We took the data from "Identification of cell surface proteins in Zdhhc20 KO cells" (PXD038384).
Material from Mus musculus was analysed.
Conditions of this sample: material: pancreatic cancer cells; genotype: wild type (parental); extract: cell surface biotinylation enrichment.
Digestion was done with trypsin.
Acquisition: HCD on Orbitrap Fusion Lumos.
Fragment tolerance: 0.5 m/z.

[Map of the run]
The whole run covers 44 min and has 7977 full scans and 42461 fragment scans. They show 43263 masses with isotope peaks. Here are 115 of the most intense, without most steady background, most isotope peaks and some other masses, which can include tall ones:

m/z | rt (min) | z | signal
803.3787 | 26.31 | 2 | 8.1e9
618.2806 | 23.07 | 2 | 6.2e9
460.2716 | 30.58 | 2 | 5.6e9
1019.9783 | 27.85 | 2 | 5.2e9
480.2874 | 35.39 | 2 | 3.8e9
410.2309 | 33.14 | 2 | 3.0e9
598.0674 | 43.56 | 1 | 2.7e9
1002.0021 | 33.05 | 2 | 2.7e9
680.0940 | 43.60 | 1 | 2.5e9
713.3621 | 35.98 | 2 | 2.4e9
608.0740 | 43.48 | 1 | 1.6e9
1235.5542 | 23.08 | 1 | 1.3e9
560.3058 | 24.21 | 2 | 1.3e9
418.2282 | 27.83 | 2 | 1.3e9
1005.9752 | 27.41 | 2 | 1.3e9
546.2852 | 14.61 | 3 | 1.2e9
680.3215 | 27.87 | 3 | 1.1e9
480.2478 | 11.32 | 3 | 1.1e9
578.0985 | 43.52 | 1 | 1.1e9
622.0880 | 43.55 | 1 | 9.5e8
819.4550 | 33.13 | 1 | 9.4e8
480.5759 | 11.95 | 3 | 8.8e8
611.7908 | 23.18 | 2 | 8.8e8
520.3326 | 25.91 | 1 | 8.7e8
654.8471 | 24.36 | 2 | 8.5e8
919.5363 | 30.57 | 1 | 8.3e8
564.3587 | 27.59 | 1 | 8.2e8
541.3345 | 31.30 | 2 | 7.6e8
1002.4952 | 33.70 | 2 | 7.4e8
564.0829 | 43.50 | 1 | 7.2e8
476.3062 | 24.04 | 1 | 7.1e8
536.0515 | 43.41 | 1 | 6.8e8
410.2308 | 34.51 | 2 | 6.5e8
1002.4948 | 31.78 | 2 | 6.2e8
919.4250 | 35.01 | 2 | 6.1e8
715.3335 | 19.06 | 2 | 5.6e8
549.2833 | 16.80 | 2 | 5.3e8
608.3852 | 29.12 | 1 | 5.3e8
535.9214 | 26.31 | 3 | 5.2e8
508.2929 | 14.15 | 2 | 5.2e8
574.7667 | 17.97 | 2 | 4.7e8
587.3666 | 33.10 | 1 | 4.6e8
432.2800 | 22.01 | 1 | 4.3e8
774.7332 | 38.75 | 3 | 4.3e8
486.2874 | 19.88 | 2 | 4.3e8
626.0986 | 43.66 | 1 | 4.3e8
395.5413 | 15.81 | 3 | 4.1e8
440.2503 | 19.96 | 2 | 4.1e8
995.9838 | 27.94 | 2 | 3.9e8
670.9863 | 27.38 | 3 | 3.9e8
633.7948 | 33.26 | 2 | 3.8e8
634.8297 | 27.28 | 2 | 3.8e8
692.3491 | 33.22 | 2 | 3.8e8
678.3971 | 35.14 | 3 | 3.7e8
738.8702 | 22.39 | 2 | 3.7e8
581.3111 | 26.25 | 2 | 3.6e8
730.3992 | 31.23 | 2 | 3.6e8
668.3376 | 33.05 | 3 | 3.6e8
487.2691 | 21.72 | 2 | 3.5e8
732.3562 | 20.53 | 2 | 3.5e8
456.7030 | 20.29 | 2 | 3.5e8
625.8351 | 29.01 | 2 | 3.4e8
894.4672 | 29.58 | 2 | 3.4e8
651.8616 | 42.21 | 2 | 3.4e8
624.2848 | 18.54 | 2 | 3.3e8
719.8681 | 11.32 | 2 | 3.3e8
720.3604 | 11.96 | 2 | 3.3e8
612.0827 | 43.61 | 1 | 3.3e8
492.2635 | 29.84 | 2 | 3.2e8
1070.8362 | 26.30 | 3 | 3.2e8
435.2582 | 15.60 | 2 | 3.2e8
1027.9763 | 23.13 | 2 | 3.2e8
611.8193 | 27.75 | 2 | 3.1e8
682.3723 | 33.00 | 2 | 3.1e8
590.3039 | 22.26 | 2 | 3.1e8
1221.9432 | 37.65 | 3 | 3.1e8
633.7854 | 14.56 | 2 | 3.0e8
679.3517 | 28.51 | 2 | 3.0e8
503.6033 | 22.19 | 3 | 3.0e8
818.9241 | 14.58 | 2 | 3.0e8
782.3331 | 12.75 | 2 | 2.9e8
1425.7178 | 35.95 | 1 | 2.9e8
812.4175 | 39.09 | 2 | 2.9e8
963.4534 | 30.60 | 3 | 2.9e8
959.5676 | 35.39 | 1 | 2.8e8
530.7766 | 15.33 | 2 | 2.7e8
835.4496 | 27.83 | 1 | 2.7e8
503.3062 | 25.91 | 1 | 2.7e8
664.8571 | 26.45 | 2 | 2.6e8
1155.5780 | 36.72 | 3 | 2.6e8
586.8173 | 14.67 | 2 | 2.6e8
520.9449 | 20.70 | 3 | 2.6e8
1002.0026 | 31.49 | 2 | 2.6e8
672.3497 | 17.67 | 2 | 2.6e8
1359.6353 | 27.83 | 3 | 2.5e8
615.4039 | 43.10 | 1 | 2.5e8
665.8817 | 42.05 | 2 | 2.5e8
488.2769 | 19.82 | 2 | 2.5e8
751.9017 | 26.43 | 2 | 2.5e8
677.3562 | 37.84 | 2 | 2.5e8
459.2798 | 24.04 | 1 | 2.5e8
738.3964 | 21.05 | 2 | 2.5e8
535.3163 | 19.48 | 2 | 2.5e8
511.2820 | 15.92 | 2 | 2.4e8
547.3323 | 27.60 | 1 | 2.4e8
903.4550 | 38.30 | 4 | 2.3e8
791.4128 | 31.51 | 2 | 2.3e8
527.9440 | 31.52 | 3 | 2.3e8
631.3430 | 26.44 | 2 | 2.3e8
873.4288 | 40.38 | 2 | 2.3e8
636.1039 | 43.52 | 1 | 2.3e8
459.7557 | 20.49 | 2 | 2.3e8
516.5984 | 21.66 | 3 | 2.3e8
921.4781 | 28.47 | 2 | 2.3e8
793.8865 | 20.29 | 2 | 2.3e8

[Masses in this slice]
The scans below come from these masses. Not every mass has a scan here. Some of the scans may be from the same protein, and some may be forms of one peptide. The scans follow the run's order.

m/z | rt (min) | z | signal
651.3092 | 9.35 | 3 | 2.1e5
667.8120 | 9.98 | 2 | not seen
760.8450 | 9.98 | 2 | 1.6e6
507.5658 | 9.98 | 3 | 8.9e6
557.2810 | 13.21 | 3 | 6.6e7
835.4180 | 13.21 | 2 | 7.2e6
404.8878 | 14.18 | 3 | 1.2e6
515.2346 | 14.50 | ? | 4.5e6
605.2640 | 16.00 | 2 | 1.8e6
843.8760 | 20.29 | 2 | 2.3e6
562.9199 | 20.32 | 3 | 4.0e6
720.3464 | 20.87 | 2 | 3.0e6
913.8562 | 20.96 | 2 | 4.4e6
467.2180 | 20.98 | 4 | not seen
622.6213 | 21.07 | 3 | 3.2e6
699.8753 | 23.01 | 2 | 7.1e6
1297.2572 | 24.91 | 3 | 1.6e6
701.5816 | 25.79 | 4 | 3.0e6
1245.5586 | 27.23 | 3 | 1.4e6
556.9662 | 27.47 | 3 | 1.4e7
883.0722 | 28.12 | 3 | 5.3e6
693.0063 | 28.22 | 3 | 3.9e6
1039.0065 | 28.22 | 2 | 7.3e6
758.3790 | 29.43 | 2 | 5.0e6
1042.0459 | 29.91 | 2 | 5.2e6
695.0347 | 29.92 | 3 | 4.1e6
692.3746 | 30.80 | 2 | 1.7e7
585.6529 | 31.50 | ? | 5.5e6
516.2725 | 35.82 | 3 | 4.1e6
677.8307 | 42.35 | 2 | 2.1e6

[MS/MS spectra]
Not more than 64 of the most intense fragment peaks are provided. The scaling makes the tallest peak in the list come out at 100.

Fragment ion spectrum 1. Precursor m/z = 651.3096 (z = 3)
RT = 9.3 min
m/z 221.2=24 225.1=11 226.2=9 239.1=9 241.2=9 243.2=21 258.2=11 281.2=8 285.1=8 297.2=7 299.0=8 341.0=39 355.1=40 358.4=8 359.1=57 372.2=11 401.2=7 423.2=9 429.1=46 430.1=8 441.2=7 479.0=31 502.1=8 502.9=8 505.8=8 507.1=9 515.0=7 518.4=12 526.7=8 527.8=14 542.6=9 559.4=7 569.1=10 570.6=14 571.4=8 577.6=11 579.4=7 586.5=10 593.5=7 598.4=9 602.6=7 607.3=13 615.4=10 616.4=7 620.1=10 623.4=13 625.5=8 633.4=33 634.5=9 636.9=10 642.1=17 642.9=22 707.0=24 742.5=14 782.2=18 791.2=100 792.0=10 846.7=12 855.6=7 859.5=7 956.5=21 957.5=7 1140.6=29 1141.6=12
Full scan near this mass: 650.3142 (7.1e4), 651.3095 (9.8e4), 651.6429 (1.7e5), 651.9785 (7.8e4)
Putative IDs:
1. GGQEPAGAGSPSPPEDRNTK (prob. 99%)
Protein: Protocadherin 1 (Pcdh1, F7BJK1)
Explained peaks: 518.4 is y4 | 633.4 is y5 | 859.5 is y7 | 956.5 is y8 | 479.0 is y8 2+ | 1140.6 is y10 | 642.9 is y12 2+ | 429.1 is y12 3+ | 707.0 is y14 2+ | 742.5 is y15 2+ | 791.2 is y16 2+ | 527.8 is y16 3+ | 855.6 is y17 2+ | 243.2 is b3 | 372.2 is b4 | 615.4 is y5-H2O | 225.1 is b3-H2O | 355.1 is b4-NH3 | 579.4 is b7-H2O | 634.5 is y5 13C | 957.5 is y8 13C | 1141.6 is y10 13C

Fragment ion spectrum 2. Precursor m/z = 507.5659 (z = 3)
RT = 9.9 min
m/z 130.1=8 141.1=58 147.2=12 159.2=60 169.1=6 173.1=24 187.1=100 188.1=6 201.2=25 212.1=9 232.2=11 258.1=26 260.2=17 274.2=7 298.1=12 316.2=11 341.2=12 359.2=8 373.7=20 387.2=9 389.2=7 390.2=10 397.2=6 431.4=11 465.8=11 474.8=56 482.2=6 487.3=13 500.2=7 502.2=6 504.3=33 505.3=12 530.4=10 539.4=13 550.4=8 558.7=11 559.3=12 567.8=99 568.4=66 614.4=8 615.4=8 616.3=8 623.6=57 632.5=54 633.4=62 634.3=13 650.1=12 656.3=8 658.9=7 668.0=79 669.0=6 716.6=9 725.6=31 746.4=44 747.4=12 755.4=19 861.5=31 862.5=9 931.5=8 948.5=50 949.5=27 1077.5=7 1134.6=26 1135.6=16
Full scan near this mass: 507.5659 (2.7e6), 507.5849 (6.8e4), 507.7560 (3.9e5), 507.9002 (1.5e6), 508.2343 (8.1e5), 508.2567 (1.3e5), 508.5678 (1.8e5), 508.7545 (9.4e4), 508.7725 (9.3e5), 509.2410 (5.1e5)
Putative IDs:
1. ADAEGESDLENSRK (prob. 99%)
Protein: Talin-1 (Tln1, P26039)
Explained peaks: 147.2 is y1 | 390.2 is y3 | 504.3 is y4 | 633.4 is y5 | 746.4 is y6 | 861.5 is y7 | 431.4 is y7 2+ | 948.5 is y8 | 474.8 is y8 2+ | 1077.5 is y9 | 539.4 is y9 2+ | 1134.6 is y10 | 567.8 is y10 2+ | 632.5 is y11 2+ | 668.0 is y12 2+ | 725.6 is y13 2+ | 187.1 is b2 | 258.1 is b3 | 387.2 is b4 | 487.3 is y4-NH3 | 616.3 is y5-NH3 | 931.5 is y8-NH3 | 465.8 is y8-H2O 2+ | 530.4 is y9-H2O 2+ | 658.9 is y12-H2O 2+ | 169.1 is b2-H2O | 500.2 is b10-H2O 2+ | 159.2 is a2 | 359.2 is a4 | 505.3 is y4 13C | 634.3 is y5 13C | 747.4 is y6 13C | 862.5 is y7 13C | 949.5 is y8 13C | 1135.6 is y10 13C

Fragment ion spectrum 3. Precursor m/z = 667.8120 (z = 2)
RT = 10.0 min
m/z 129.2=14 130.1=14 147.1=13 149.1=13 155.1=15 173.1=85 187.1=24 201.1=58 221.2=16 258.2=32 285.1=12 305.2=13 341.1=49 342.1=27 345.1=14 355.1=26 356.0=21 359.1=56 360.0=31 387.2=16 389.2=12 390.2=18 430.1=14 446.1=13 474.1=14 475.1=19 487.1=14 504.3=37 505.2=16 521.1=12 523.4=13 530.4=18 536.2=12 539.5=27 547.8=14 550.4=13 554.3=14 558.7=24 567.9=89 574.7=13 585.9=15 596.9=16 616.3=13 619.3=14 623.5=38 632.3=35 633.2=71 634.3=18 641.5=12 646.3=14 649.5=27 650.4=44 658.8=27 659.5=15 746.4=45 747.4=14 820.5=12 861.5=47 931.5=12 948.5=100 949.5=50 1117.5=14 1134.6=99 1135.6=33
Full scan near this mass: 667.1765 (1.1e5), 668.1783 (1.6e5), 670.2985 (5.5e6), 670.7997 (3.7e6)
Relative to scan 2, this peptide measures about 186.07 Da lighter. Shared peaks include scan 2's y5, y6, y7, y8, y9 2+, y10, y10 2+ and y11 2+. Moved by the same mass: scan 2's b4 to 201.1 (b2 here).
Putative IDs:
1. AEGESDLENSRK (prob. 99%)
Protein: Talin-1 (Tln1, P26039)
Explained peaks: 147.1 is y1 | 390.2 is y3 | 504.3 is y4 | 633.2 is y5 | 746.4 is y6 | 861.5 is y7 | 948.5 is y8 | 539.5 is y9 2+ | 1134.6 is y10 | 567.9 is y10 2+ | 632.3 is y11 2+ | 201.1 is b2 | 258.2 is b3 | 387.2 is b4 | 474.1 is b5 | 129.2 is y1-H2O | 130.1 is y1-NH3 | 285.1 is y2-H2O | 931.5 is y8-NH3 | 1117.5 is y10-NH3 | 173.1 is a2 | 658.8 is parent-H2O 2+ | 505.2 is y4 13C | 634.3 is y5 13C | 747.4 is y6 13C | 949.5 is y8 13C | 1135.6 is y10 13C

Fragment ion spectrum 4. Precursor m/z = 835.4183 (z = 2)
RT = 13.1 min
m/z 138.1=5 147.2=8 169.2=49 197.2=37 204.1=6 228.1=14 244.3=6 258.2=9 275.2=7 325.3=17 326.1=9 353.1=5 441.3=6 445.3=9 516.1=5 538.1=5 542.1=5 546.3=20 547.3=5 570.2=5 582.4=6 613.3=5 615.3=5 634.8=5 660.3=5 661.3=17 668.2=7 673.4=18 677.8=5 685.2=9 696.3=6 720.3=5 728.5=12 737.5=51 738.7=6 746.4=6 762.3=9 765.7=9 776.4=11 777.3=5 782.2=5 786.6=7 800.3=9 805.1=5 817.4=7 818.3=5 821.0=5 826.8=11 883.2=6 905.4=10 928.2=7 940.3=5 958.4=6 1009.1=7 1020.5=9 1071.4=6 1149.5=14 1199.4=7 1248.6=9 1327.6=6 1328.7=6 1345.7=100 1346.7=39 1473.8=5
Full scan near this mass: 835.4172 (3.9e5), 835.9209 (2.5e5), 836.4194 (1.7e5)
Putative IDs:
1. PVKPVEDEDDTGLQK (prob. 99%)
Protein: Protocadherin 1 (Pcdh1, F7BJK1)
Explained peaks: 147.2 is y1 | 275.2 is y2 | 445.3 is y4 | 546.3 is y5 | 661.3 is y6 | 776.4 is y7 | 905.4 is y8 | 1020.5 is y9 | 1149.5 is y10 | 1248.6 is y11 | 1345.7 is y12 | 673.4 is y12 2+ | 1473.8 is y13 | 737.5 is y13 2+ | 197.2 is b2 | 325.3 is b3 | 762.3 is b14 2+ | 258.2 is y2-NH3 | 1327.6 is y12-H2O | 728.5 is y13-H2O 2+ | 169.2 is a2 | 826.8 is parent-H2O 2+ | 547.3 is y5 13C | 777.3 is y7 13C | 1346.7 is y12 13C

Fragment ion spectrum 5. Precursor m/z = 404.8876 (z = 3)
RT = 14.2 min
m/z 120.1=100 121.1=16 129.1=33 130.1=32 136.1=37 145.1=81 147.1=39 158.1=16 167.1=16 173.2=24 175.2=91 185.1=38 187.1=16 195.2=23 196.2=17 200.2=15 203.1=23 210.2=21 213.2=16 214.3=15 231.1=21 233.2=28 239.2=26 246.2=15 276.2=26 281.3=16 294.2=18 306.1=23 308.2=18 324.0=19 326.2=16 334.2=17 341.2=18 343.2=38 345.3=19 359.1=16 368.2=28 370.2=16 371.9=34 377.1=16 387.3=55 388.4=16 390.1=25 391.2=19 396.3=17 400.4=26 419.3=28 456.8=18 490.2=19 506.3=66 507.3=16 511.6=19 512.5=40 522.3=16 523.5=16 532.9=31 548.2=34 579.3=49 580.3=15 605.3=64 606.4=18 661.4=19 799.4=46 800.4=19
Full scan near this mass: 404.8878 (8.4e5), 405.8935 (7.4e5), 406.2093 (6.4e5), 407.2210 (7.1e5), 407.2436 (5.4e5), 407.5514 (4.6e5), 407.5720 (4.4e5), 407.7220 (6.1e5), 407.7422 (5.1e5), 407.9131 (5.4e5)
Putative IDs:
1. TAQIGHVYPAR (prob. 99%)
Protein: Low-density lipoprotein receptor-related protein 8 (Lrp8, B1AXJ5)
Explained peaks: 175.2 is y1 | 246.2 is y2 | 343.2 is y3 | 506.3 is y4 | 605.3 is y5 | 371.9 is y6 2+ | 799.4 is y7 | 400.4 is y7 2+ | 456.8 is y8 2+ | 173.2 is b2 | 158.1 is y1-NH3 | 326.2 is y3-NH3 | 145.1 is a2 | 136.1 is imm(Y) | 507.3 is y4 13C | 606.4 is y5 13C | 800.4 is y7 13C

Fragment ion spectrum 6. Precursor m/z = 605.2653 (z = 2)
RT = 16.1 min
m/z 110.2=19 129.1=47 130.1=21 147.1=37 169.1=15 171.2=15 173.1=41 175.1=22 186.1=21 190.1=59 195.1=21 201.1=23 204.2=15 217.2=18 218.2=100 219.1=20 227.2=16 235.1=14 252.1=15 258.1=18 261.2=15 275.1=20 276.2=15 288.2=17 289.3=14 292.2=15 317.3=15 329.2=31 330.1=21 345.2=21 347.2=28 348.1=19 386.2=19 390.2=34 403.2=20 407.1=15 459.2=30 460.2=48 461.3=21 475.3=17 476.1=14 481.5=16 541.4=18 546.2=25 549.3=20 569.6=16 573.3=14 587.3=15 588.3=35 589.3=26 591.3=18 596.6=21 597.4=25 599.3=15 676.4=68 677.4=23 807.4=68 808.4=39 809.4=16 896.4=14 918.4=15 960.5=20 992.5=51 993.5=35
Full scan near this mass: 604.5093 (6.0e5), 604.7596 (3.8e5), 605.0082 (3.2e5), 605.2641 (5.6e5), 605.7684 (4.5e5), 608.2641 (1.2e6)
Putative IDs:
1. NCGQMSEIEAK (prob. 99%)
Protein: Talin-1 (Tln1, P26039)
Explained peaks: 147.1 is y1 | 218.2 is y2 | 347.2 is y3 | 460.2 is y4 | 589.3 is y5 | 676.4 is y6 | 807.4 is y7 | 992.5 is y9 | 275.1 is b3 | 403.2 is b4 | 129.1 is y1-H2O | 329.2 is y3-H2O | 918.4 is y8-NH3 | 258.1 is b3-NH3 | 386.2 is b4-NH3 | 190.1 is a2 | 201.1 is b2-NH3 or y2-NH3 | 677.4 is y6 13C | 808.4 is y7 13C | 993.5 is y9 13C

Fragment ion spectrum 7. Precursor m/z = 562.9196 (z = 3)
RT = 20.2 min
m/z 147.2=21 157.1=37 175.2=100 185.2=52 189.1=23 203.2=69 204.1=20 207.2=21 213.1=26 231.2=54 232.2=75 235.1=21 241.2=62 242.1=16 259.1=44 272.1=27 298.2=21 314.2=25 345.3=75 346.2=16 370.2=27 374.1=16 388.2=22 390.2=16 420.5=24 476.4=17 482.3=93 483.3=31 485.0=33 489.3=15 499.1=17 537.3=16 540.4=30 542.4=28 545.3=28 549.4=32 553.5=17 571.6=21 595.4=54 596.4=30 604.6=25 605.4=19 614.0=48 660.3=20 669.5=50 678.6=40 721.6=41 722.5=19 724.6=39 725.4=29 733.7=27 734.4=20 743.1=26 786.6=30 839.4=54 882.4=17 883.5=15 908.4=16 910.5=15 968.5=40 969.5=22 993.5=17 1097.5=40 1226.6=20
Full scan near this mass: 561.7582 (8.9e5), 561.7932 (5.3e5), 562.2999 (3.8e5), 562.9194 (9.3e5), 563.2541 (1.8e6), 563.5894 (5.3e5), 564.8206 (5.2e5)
Putative IDs:
1. TTEEEEEDELHIGR (prob. 99%)
Protein: Low-density lipoprotein receptor-related protein 8 (Lrp8, B1AXJ5)
Explained peaks: 175.2 is y1 | 232.2 is y2 | 345.3 is y3 | 482.3 is y4 | 595.4 is y5 | 298.2 is y5 2+ | 724.6 is y6 | 839.4 is y7 | 420.5 is y7 2+ | 968.5 is y8 | 485.0 is y8 2+ | 1097.5 is y9 | 549.4 is y9 2+ | 1226.6 is y10 | 614.0 is y10 2+ | 678.6 is y11 2+ | 743.1 is y12 2+ | 203.2 is b2 | 157.1 is y1-H2O | 185.2 is b2-H2O | 314.2 is b3-H2O | 483.3 is y4 13C | 969.5 is y8 13C

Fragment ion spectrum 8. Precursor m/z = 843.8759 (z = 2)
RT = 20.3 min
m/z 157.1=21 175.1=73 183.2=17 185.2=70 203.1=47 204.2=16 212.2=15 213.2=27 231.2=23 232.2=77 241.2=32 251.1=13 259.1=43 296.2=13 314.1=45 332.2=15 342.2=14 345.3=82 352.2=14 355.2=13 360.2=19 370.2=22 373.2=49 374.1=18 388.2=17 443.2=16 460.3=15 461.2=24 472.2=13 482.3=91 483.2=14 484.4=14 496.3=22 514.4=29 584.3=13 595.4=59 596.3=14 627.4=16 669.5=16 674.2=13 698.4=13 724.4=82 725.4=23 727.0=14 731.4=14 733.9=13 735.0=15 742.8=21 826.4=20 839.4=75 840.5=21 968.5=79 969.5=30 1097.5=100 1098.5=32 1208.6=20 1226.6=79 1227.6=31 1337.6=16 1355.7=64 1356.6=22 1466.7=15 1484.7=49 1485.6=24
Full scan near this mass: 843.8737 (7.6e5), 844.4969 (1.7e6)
Same neutral mass as scan 7, at another charge and at about the same time. The peaks in common include scan 7's y4, y5, y6, y7, y8, y9, y10 and y12 2+.
Putative IDs:
1. TTEEEEEDELHIGR (prob. 99%)
Protein: Low-density lipoprotein receptor-related protein 8 (Lrp8, B1AXJ5)
Explained peaks: 232.2 is y2 | 345.3 is y3 | 482.3 is y4 | 595.4 is y5 | 724.4 is y6 | 839.4 is y7 | 968.5 is y8 | 1097.5 is y9 | 1226.6 is y10 | 1355.7 is y11 | 1484.7 is y12 | 742.8 is y12 2+ | 203.1 is b2 | 332.2 is b3 | 461.2 is b4 | 157.1 is y1-H2O | 1208.6 is y10-H2O | 1337.6 is y11-H2O | 669.5 is y11-H2O 2+ | 1466.7 is y12-H2O | 185.2 is b2-H2O | 314.1 is b3-H2O | 443.2 is b4-H2O | 175.1 is y1 or a2 | 483.2 is y4 13C | 596.3 is y5 13C | 725.4 is y6 13C | 840.5 is y7 13C | 969.5 is y8 13C | 1098.5 is y9 13C | 1227.6 is y10 13C | 1356.6 is y11 13C | 1485.6 is y12 13C

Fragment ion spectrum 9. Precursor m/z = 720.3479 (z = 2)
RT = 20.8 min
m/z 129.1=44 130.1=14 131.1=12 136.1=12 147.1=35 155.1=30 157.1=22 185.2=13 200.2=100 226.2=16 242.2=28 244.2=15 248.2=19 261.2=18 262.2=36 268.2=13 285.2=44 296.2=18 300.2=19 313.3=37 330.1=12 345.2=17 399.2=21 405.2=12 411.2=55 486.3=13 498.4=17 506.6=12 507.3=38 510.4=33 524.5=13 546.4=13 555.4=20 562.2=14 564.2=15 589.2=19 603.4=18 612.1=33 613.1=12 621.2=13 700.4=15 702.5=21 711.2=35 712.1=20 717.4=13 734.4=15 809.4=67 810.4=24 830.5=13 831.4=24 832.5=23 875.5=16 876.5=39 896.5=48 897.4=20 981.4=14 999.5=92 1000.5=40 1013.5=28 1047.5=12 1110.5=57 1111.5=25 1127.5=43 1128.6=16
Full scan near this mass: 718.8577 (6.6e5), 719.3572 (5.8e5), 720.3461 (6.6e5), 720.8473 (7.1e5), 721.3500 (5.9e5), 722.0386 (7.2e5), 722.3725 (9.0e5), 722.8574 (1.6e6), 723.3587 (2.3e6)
Putative IDs:
1. AGALQCSPSDVYTK (prob. 99%)
Protein: Talin-1 (Tln1, P26039)
Explained peaks: 147.1 is y1 | 248.2 is y2 | 411.2 is y3 | 510.4 is y4 | 809.4 is y7 | 405.2 is y7 2+ | 896.5 is y8 | 999.5 is y9 | 1127.5 is y10 | 129.1 is b2 | 200.2 is b3 | 313.3 is b4 | 285.2 is a4 | 700.4 is a8 | 711.2 is parent-H2O 2+ | 136.1 is imm(Y) | 810.4 is y7 13C | 897.4 is y8 13C | 1000.5 is y9 13C | 1128.6 is y10 13C

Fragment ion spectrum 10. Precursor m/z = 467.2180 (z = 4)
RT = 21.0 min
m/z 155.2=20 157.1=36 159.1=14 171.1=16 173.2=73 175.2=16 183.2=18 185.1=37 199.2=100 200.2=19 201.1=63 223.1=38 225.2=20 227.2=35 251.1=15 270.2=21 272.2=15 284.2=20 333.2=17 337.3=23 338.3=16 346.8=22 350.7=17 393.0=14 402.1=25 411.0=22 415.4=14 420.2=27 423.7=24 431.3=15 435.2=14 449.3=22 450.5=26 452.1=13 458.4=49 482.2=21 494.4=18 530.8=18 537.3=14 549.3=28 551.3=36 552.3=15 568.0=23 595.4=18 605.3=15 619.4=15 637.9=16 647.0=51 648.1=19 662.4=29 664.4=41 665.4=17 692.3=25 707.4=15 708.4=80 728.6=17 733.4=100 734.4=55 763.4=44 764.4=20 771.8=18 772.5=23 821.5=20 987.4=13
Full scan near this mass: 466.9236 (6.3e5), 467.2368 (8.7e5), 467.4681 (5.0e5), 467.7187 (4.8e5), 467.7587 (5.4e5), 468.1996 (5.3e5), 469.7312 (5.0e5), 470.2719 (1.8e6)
Putative IDs:
1. LLPSYSAFSHSSHDSCK (prob. 99%)
Protein: Protocadherin 1 (Pcdh1, F7BJK1)
Explained peaks: 337.3 is y3 | 452.1 is y4 | 763.4 is y7 | 987.4 is y9 | 494.4 is y9 2+ | 568.0 is y10 2+ | 647.0 is y12 2+ | 728.6 is y13 2+ | 771.8 is y14 2+ | 227.2 is b2 | 435.2 is y4-NH3 | 199.2 is a2 | 764.4 is y7 13C

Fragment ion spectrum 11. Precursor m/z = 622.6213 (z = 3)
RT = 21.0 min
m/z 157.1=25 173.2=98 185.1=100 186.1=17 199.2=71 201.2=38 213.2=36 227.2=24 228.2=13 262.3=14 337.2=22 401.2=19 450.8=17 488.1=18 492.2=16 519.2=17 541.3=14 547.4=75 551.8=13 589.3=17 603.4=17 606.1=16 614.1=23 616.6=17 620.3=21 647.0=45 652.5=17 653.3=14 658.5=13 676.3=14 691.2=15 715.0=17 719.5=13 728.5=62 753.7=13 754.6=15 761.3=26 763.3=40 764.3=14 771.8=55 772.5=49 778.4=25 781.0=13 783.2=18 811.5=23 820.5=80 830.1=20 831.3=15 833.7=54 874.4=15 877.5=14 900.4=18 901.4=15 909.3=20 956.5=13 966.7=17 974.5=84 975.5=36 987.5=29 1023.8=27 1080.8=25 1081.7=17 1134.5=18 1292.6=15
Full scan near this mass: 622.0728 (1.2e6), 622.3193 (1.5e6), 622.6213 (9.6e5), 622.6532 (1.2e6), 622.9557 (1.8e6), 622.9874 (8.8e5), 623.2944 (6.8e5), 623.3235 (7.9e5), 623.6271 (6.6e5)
Same neutral mass as scan 10, at another charge and at about the same time. Recurring here: scan 10's b2, y3, y7, y9, y12 2+, y13 2+ and y14 2+.
Putative IDs:
1. LLPSYSAFSHSSHDSCK (prob. 99%)
Protein: Protocadherin 1 (Pcdh1, F7BJK1)
Explained peaks: 337.2 is y3 | 589.3 is y5 | 676.3 is y6 | 763.3 is y7 | 900.4 is y8 | 450.8 is y8 2+ | 987.5 is y9 | 1134.5 is y10 | 603.4 is y11 2+ | 1292.6 is y12 | 647.0 is y12 2+ | 728.5 is y13 2+ | 771.8 is y14 2+ | 820.5 is y15 2+ | 547.4 is y15 3+ | 227.2 is b2 | 966.7 is b9 | 811.5 is y15-H2O 2+ | 199.2 is a2 | 764.3 is y7 13C

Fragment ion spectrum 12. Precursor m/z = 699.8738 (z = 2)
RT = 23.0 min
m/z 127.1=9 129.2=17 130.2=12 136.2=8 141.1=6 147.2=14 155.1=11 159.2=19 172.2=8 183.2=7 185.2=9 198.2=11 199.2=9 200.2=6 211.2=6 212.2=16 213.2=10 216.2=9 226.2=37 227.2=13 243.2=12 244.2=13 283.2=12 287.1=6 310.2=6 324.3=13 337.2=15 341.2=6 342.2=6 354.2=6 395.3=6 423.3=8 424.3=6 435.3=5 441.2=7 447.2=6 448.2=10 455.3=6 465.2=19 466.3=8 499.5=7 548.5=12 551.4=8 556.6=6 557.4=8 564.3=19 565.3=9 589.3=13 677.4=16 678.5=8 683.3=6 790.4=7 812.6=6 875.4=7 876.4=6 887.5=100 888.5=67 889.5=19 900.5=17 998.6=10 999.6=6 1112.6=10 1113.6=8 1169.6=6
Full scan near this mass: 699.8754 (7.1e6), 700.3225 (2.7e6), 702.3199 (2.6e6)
Putative IDs:
1. ASAGPQPLLVQSCK (prob. 99%)
Protein: Talin-1 (Tln1, P26039)
Explained peaks: 147.2 is y1 | 337.2 is y3 | 465.2 is y4 | 564.3 is y5 | 677.4 is y6 | 790.4 is y7 | 887.5 is y8 | 1112.6 is y10 | 1169.6 is y11 | 159.2 is b2 | 287.1 is b4 | 129.2 is y1-H2O | 447.2 is y4-H2O | 448.2 is y4-NH3 | 435.3 is y8-H2O 2+ | 998.6 is y9-NH3 | 141.1 is b2-H2O | 212.2 is b3-H2O | 466.3 is y4 13C | 565.3 is y5 13C | 678.5 is y6 13C | 888.5 is y8 13C | 999.6 is y9-NH3 13C | 1113.6 is y10 13C

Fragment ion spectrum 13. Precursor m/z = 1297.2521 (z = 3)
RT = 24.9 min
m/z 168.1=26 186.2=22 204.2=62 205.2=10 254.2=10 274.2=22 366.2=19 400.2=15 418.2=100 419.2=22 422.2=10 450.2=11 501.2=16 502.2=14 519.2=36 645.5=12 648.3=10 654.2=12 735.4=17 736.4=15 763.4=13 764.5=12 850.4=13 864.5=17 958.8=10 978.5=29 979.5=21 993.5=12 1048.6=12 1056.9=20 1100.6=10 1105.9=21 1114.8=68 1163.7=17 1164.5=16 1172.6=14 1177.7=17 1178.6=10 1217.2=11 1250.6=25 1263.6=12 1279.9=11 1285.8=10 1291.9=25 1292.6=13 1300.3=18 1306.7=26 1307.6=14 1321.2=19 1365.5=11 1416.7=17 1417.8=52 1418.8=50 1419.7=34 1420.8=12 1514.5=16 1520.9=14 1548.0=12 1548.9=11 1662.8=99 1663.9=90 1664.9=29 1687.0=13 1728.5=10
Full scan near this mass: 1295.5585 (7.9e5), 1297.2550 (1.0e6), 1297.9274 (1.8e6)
Putative IDs:
1. RVTFSATSQAQELQDPSQHSYYDSGLEESETPSSK (prob. 90%)
Protein: Protocadherin 1 (Pcdh1, F7BJK1)
Explained peaks: 418.2 is y4 | 519.2 is y5 | 648.3 is y6 | 735.4 is y7 | 864.5 is y8 | 993.5 is y9 | 1163.7 is y11 | 1250.6 is y12 | 1365.5 is y13 | 958.8 is y17 2+ | 1114.8 is y20 2+ | 1292.6 is y23 2+ | 1520.9 is y27 2+ | 763.4 is b7 | 850.4 is b8 | 978.5 is b9 | 1177.7 is b11 | 1306.7 is b12 | 1662.8 is b15 | 400.2 is y4-H2O | 501.2 is y5-H2O | 1056.9 is b19 2+ or y19-H2O 2+ | 419.2 is y4 13C | 979.5 is b9 13C | 1178.6 is b11 13C | 1307.6 is b12 13C | 1663.9 is b15 13C

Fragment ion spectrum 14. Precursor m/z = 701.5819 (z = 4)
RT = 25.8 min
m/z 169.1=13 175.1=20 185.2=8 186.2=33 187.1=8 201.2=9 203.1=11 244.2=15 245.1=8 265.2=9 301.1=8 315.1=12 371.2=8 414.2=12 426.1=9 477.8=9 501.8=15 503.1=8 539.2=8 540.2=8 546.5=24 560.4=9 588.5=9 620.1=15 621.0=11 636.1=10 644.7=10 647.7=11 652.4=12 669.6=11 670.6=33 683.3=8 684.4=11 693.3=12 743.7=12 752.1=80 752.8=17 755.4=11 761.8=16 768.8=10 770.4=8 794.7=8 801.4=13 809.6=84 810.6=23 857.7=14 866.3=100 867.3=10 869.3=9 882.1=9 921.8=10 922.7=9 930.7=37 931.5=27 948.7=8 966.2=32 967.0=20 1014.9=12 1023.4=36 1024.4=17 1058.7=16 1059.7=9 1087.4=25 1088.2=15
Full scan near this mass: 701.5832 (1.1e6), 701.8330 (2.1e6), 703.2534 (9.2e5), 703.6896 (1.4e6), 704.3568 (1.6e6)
Putative IDs:
1. ANDSDQGANAEIDYTFHQAPEVVRR (prob. 99%)
Protein: Protocadherin 1 (Pcdh1, F7BJK1)
Explained peaks: 175.1 is y1 | 265.2 is y4 2+ | 755.4 is y6 | 477.8 is y8 2+ | 546.5 is y9 2+ | 620.1 is y10 2+ | 670.6 is y11 2+ | 752.1 is y12 2+ | 501.8 is y12 3+ | 809.6 is y13 2+ | 540.2 is y13 3+ | 866.3 is y14 2+ | 930.7 is y15 2+ | 966.2 is y16 2+ | 644.7 is y16 3+ | 1023.4 is y17 2+ | 1058.7 is y18 2+ | 1087.4 is y19 2+ | 186.2 is b2 | 301.1 is b3 | 503.1 is b5 | 169.1 is b2-NH3

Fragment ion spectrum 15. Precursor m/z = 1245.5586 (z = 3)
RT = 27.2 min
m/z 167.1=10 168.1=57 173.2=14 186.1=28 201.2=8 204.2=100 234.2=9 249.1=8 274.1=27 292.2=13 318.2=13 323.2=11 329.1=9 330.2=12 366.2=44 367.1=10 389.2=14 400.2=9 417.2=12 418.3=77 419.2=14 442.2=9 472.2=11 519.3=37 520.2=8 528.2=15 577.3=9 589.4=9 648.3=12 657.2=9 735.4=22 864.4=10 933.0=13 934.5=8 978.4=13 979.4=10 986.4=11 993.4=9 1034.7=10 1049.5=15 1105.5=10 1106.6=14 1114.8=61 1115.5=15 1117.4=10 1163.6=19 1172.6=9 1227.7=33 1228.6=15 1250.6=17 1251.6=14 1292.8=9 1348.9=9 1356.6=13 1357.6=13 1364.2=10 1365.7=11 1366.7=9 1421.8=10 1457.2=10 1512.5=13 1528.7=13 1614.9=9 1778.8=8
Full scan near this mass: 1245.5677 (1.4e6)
Relative to scan 13, the neutral mass is about 155.08 Da lighter. The peaks in common include scan 13's y6, y7, y8, y9, y11, y12, y13 and y20 2+.
Putative IDs:
1. VTFSATSQAQELQDPSQ[Deamidated]HSYYDSGLEESETPSSK (prob. 50%)
2. VTFSATSQAQELQDPSQHSYYDSGLEESETPSSK selected as M+1 (prob. 30%)
3. VTFSATSQAQELQ[Deamidated]DPSQHSYYDSGLEESETPSSK (prob. 10%)
Protein: Protocadherin 1 (Pcdh1, F7BJK1)
Explained peaks, taking the likeliest candidate: 234.2 is y2 | 418.3 is y4 | 519.3 is y5 | 648.3 is y6 | 735.4 is y7 | 864.4 is y8 | 993.4 is y9 | 1106.6 is y10 | 1163.6 is y11 | 1250.6 is y12 | 1365.7 is y13 | 1528.7 is y14 | 1778.8 is y16 | 1114.8 is y20 2+ | 1172.6 is y21 2+ | 1357.6 is y24 2+ | 1421.8 is y25 2+ | 1457.2 is y26 2+ | 201.2 is b2 | 400.2 is y4-H2O | 1227.7 is y22-H2O 2+ | 330.2 is b3-H2O | 417.2 is b4-H2O | 589.4 is b6-H2O | 173.2 is a2 | 419.2 is y4 13C | 520.2 is y5 13C | 1251.6 is y12 13C | 1366.7 is y13 13C

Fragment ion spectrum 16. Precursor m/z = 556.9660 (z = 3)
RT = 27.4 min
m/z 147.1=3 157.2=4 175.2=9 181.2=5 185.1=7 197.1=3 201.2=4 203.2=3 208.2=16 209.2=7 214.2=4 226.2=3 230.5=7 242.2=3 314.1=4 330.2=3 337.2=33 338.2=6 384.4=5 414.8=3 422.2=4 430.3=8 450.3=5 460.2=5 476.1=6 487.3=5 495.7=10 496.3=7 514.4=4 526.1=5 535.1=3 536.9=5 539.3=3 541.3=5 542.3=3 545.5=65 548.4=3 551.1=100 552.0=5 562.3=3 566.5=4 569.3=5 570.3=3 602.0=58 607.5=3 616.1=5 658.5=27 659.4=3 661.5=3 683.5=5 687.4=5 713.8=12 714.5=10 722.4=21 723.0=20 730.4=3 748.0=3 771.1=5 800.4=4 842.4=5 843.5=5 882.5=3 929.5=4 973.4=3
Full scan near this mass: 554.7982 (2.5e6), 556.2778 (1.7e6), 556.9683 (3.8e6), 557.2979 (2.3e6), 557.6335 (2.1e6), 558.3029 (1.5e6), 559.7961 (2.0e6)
Putative IDs:
1. QPQLIVMGNLDRER (prob. 99%)
Protein: Protocadherin 1 (Pcdh1, F7BJK1)
Explained peaks: 175.2 is y1 | 460.2 is y3 | 430.3 is y7 2+ | 495.7 is y8 2+ | 545.5 is y9 2+ | 602.0 is y10 2+ | 658.5 is y11 2+ | 722.4 is y12 2+ | 771.1 is y13 2+ | 226.2 is b2 | 683.5 is b12 2+ | 748.0 is b13 2+ | 208.2 is b2-H2O | 337.2 is b3-NH3 | 450.3 is b4-NH3 | 713.8 is y12-H2O 2+ or y12-NH3 2+ | 551.1 is parent-H2O 3+

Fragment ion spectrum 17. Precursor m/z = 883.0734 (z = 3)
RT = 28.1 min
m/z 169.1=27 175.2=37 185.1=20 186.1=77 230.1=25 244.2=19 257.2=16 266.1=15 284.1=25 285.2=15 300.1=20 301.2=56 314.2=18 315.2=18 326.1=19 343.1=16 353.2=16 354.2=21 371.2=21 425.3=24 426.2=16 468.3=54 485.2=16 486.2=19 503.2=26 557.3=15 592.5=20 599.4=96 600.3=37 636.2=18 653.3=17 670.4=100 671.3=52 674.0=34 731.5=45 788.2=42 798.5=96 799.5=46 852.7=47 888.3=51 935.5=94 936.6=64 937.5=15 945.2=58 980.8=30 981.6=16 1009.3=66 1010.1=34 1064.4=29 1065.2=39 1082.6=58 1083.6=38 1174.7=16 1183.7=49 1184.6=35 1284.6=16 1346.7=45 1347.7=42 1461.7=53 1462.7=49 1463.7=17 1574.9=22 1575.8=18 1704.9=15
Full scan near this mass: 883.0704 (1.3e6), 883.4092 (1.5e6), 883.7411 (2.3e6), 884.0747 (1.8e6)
Relative to scan 14, this peptide measures about 156.10 Da lighter. The peaks in common include that scan's b2, b3, b5 and y1. Shifted by that mass, divided by the ion's charge: scan 14's y6 to 599.4 (y5 here), y9 2+ to 468.3 (y8 2+ here), y12 2+ to 674.0 (y11 2+ here), y13 2+ to 731.5 (y12 2+ here), y14 2+ to 788.2 (y13 2+ here).
Putative IDs:
1. ANDSDQGANAEIDYTFHQAPEVVR (prob. 99%)
Protein: Protocadherin 1 (Pcdh1, F7BJK1)
Explained peaks: 175.2 is y1 | 599.4 is y5 | 300.1 is y5 2+ | 670.4 is y6 | 798.5 is y7 | 935.5 is y8 | 468.3 is y8 2+ | 1082.6 is y9 | 1183.7 is y10 | 1346.7 is y11 | 674.0 is y11 2+ | 1461.7 is y12 | 731.5 is y12 2+ | 1574.9 is y13 | 788.2 is y13 2+ | 852.7 is y14 2+ | 888.3 is y15 2+ | 945.2 is y16 2+ | 1009.3 is y18 2+ | 186.1 is b2 | 301.2 is b3 | 503.2 is b5 | 257.2 is y2-NH3 | 653.3 is y6-NH3 | 169.1 is b2-NH3 | 284.1 is b3-NH3 | 371.2 is b4-NH3 | 485.2 is b5-H2O | 486.2 is b5-NH3 | 592.5 is y10 2+ or y15 3+ | 600.3 is y5 13C | 671.3 is y6 13C | 799.5 is y7 13C | 936.6 is y8 13C | 1083.6 is y9 13C | 1184.6 is y10 13C | 1347.7 is y11 13C | 1462.7 is y12 13C | 1575.8 is y13 13C

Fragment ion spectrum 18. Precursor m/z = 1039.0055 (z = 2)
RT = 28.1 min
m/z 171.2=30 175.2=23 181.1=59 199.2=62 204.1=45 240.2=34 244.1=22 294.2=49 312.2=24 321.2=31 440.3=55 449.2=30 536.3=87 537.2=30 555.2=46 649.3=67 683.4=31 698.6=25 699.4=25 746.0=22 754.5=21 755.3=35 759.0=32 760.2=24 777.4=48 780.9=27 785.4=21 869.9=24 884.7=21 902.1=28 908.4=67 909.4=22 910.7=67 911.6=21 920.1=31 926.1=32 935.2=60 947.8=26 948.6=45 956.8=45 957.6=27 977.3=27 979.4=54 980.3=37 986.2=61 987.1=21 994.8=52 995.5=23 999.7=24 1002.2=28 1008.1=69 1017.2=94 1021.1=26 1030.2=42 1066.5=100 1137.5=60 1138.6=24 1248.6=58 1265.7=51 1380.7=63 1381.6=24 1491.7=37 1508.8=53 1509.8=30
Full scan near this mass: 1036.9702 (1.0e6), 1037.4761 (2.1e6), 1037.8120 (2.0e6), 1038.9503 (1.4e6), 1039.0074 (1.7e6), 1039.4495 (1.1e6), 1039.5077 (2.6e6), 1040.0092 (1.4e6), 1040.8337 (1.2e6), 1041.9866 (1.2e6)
Putative IDs:
1. ASVPTIQDQASAMQLSQCAK (prob. 99%)
Protein: Talin-1 (Tln1, P26039)
Explained peaks: 321.2 is y3 | 449.2 is y4 | 536.3 is y5 | 649.3 is y6 | 777.4 is y7 | 908.4 is y8 | 979.4 is y9 | 1066.5 is y10 | 1137.5 is y11 | 1265.7 is y12 | 1380.7 is y13 | 1508.8 is y14 | 755.3 is y14 2+ | 910.7 is y17 2+ | 746.0 is y14-H2O 2+ | 240.2 is b3-H2O | 1030.2 is parent-H2O 2+ | 537.2 is y5 13C | 909.4 is y8 13C | 980.3 is y9 13C | 1138.6 is y11 13C | 1381.6 is y13 13C | 1509.8 is y14 13C

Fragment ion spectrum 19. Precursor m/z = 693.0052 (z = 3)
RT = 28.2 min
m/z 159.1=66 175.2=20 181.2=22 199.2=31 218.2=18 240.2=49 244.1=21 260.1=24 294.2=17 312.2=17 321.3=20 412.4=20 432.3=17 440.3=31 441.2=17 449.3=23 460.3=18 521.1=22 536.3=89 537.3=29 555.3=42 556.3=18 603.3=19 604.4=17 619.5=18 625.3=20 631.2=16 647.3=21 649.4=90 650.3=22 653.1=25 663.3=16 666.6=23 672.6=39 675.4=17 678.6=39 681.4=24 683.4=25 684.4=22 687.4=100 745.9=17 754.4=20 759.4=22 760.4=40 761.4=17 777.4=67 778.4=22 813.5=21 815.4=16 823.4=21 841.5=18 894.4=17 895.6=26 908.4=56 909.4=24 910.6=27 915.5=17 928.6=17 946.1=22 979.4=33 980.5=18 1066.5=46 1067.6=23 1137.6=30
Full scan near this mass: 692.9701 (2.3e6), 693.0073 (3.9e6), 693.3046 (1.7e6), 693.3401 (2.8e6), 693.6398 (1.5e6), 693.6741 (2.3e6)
Same neutral mass as scan 18, in a different charge state and at about the same time. Shared peaks include scan 18's y5, y6, y7, y8, y9, y10, y11 and y17 2+.
Putative IDs:
1. ASVPTIQDQASAMQLSQCAK (prob. 99%)
Protein: Talin-1 (Tln1, P26039)
Explained peaks: 218.2 is y2 | 321.3 is y3 | 449.3 is y4 | 536.3 is y5 | 649.4 is y6 | 777.4 is y7 | 908.4 is y8 | 979.4 is y9 | 1066.5 is y10 | 1137.6 is y11 | 910.6 is y17 2+ | 159.1 is b2 | 759.4 is y7-H2O | 760.4 is y7-NH3 | 240.2 is b3-H2O | 687.4 is parent-H2O 3+ | 537.3 is y5 13C | 650.3 is y6 13C | 761.4 is y7-NH3 13C | 778.4 is y7 13C | 909.4 is y8 13C | 980.5 is y9 13C | 1067.6 is y10 13C

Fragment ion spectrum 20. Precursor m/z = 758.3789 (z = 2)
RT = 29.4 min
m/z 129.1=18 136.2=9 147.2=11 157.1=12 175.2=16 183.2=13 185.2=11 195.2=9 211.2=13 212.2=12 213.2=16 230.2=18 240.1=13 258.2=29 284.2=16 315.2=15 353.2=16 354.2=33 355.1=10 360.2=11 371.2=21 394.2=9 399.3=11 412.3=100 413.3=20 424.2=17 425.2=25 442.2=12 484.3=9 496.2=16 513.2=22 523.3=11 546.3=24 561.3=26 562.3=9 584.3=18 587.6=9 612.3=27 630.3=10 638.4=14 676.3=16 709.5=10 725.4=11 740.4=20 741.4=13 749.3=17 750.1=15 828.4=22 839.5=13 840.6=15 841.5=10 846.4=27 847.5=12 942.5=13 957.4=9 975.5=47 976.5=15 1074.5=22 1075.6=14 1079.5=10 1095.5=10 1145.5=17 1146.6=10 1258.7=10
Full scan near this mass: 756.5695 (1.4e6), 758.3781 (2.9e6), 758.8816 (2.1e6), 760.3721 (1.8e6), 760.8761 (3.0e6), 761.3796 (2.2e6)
Putative IDs:
1. QELAVFCSPEPPAK (prob. 99%)
Protein: Talin-1 (Tln1, P26039)
Explained peaks: 147.2 is y1 | 315.2 is y3 | 412.3 is y4 | 638.4 is y6 | 725.4 is y7 | 828.4 is y8 | 975.5 is y9 | 1074.5 is y10 | 1145.5 is y11 | 1258.7 is y12 | 258.2 is b2 | 371.2 is b3 | 442.2 is b4 | 129.1 is y1-H2O | 394.2 is y4-H2O | 240.1 is b2-H2O | 353.2 is b3-H2O | 354.2 is b3-NH3 | 424.2 is b4-H2O | 425.2 is b4-NH3 | 230.2 is a2 | 523.3 is b5-H2O or y5-H2O | 957.4 is b9-H2O or y9-H2O | 749.3 is parent-H2O 2+ | 355.1 is b3-NH3 13C | 413.3 is y4 13C | 976.5 is y9 13C | 1075.6 is y10 13C | 1146.6 is y11 13C

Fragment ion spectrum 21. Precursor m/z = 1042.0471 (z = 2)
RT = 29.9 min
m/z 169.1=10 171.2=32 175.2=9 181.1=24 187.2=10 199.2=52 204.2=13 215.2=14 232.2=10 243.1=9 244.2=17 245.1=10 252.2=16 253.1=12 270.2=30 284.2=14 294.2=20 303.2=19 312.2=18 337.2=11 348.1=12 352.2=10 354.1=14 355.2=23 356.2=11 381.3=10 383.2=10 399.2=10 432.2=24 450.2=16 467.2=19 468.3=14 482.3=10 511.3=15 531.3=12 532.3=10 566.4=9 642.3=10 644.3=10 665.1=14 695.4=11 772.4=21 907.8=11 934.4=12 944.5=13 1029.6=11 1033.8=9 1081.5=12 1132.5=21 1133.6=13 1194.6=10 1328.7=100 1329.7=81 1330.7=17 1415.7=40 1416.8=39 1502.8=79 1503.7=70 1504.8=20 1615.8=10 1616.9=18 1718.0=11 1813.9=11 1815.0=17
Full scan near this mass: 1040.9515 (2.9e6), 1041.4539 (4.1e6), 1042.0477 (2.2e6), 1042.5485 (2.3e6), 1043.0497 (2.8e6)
Putative IDs:
1. VVAPTISSPVCQEQLVEAGR (prob. 99%)
Protein: Talin-1 (Tln1, P26039)
Explained peaks: 175.2 is y1 | 232.2 is y2 | 303.2 is y3 | 432.2 is y4 | 531.3 is y5 | 644.3 is y6 | 772.4 is y7 | 1029.6 is y9 | 1132.5 is y10 | 1328.7 is y12 | 665.1 is y12 2+ | 1415.7 is y13 | 1502.8 is y14 | 1615.8 is y15 | 1813.9 is y17 | 199.2 is b2 | 270.2 is b3 | 468.3 is b5 | 215.2 is y2-NH3 | 181.1 is b2-H2O | 252.2 is b3-H2O | 450.2 is b5-H2O | 171.2 is a2 | 1133.6 is y10 13C | 1329.7 is y12 13C | 1416.8 is y13 13C | 1503.7 is y14 13C

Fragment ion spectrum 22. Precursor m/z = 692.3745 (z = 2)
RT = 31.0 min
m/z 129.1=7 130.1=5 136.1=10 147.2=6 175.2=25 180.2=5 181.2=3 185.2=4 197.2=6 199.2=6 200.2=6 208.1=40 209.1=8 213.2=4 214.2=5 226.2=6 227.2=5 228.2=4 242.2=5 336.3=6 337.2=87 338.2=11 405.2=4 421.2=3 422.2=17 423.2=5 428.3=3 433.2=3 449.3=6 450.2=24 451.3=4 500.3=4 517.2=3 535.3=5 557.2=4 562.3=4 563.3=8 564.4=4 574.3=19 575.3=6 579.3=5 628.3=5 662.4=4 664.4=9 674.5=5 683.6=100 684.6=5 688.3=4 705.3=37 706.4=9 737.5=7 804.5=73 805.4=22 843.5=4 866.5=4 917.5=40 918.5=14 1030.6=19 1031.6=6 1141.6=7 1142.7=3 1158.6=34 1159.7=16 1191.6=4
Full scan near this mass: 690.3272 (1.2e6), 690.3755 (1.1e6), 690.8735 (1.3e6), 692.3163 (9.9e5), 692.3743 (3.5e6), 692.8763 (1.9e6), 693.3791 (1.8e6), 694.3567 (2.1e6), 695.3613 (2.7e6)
Against scan 16, the neutral mass is about 285.14 Da lighter. Recurring here: scan 16's b2 and y1. Moved by the same mass, divided by the ion's charge: that scan's y13 2+ to 628.3 (y11 2+ here).
Putative IDs:
1. QPQLIVMGNLDR (prob. 99%)
Protein: Protocadherin 1 (Pcdh1, F7BJK1)
Explained peaks: 175.2 is y1 | 517.2 is y4 | 574.3 is y5 | 705.3 is y6 | 804.5 is y7 | 917.5 is y8 | 1030.6 is y9 | 1158.6 is y10 | 628.3 is y11 2+ | 226.2 is b2 | 500.3 is y4-NH3 | 557.2 is y5-NH3 | 688.3 is y6-NH3 | 1141.6 is y10-NH3 | 208.1 is b2-H2O | 336.3 is b3-H2O | 337.2 is b3-NH3 | 449.3 is b4-H2O | 450.2 is b4-NH3 | 562.3 is b5-H2O | 563.3 is b5-NH3 | 662.4 is b6-NH3 | 1191.6 is b11-H2O | 683.6 is parent-H2O 2+ | 451.3 is b4-NH3 13C | 575.3 is y5 13C | 706.4 is y6 13C | 805.4 is y7 13C | 918.5 is y8 13C | 1031.6 is y9 13C | 1142.7 is y10-NH3 13C | 1159.7 is y10 13C

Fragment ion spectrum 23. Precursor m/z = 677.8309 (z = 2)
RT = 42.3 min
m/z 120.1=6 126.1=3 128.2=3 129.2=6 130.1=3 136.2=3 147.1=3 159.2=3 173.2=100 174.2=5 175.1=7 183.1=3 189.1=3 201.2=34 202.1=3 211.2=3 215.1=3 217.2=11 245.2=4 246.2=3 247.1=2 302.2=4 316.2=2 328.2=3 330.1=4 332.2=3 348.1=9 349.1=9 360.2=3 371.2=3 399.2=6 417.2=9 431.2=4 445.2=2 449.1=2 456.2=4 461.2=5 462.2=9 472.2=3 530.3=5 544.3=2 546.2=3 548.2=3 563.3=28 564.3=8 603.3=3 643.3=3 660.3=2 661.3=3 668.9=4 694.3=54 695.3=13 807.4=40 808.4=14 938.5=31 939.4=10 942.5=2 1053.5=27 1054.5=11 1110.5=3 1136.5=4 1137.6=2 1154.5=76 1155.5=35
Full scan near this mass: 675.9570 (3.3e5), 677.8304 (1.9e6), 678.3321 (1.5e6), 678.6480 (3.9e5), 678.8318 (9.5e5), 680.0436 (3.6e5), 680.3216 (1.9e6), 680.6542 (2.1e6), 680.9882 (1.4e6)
Putative IDs:
1. TVTDMLMTICAR (prob. 99%)
Protein: Talin-1 (Tln1, P26039)
Explained peaks: 175.1 is y1 | 246.2 is y2 | 349.1 is y3 | 462.2 is y4 | 563.3 is y5 | 694.3 is y6 | 348.1 is y6 2+ | 807.4 is y7 | 938.5 is y8 | 1053.5 is y9 | 1154.5 is y10 | 201.2 is b2 | 302.2 is b3 | 417.2 is b4 | 548.2 is b5 | 661.3 is b6 | 332.2 is y3-NH3 | 445.2 is y4-NH3 | 546.2 is y5-NH3 | 1136.5 is y10-H2O | 183.1 is b2-H2O | 399.2 is b4-H2O | 530.3 is b5-H2O | 643.3 is b6-H2O | 173.2 is a2 | 668.9 is parent-H2O 2+ | 564.3 is y5 13C | 695.3 is y6 13C | 808.4 is y7 13C | 939.4 is y8 13C | 1054.5 is y9 13C | 1155.5 is y10 13C

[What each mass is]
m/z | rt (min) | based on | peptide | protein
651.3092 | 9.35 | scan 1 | GGQEPAGAGSPSPPEDRNTK | Pcdh1
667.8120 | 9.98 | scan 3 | AEGESDLENSRK | Tln1
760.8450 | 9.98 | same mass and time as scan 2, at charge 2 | ADAEGESDLENSRK | Tln1
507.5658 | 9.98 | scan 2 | ADAEGESDLENSRK | Tln1
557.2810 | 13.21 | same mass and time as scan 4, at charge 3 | PVKPVEDEDDTGLQK | Pcdh1
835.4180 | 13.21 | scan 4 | PVKPVEDEDDTGLQK | Pcdh1
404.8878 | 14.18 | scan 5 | TAQIGHVYPAR | Lrp8
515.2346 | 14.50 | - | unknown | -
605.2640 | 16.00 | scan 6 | NCGQMSEIEAK | Tln1
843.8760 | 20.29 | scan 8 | TTEEEEEDELHIGR | Lrp8
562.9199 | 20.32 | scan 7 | TTEEEEEDELHIGR | Lrp8
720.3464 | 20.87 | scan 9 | AGALQCSPSDVYTK | Tln1
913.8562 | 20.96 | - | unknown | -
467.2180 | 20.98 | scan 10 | LLPSYSAFSHSSHDSCK | Pcdh1
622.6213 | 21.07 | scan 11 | LLPSYSAFSHSSHDSCK | Pcdh1
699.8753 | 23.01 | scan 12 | ASAGPQPLLVQSCK | Tln1
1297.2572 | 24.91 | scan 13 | RVTFSATSQAQELQDPSQHSYYDSGLEESETPSSK | Pcdh1
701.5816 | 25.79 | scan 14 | ANDSDQGANAEIDYTFHQAPEVVRR | Pcdh1
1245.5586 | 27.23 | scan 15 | VTFSATSQAQELQDPSQ[Deamidated]HSYYDSGLEESETPSSK (modification uncertain) | Pcdh1
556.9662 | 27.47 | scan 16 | QPQLIVMGNLDRER | Pcdh1
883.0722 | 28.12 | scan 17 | ANDSDQGANAEIDYTFHQAPEVVR | Pcdh1
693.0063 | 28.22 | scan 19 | ASVPTIQDQASAMQLSQCAK | Tln1
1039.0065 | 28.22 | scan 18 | ASVPTIQDQASAMQLSQCAK | Tln1
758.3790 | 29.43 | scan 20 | QELAVFCSPEPPAK | Tln1
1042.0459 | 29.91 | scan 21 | VVAPTISSPVCQEQLVEAGR | Tln1
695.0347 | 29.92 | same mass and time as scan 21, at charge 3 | VVAPTISSPVCQEQLVEAGR | Tln1
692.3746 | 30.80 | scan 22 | QPQLIVMGNLDR | Pcdh1
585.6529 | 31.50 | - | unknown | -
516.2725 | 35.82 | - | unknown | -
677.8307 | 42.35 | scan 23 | TVTDMLMTICAR | Tln1

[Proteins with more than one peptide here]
- Scans 1, 4, 10, 11, 13, 14, 15, 16, 17 and 22: 9 peptides of Protocadherin 1 (Pcdh1, F7BJK1). These scans cover residues 68-81, 143-167, 760-774, 877-911, 1001-1020 and 1026-1042 of its 1077 residues.
- Scans 2, 3, 6, 9, 12, 18, 19, 20, 21 and 23: 9 peptides of Talin-1 (Tln1, P26039). These scans cover residues 107-118, 285-295, 722-741, 842-855, 944-957, 1006-1025, 1934-1947 and 2155-2168 of its 2541 residues.
- Scans 5, 7 and 8: 2 peptides of Low-density lipoprotein receptor-related protein 8 (Lrp8, B1AXJ5). These scans cover residues 861-885 of its 896 residues.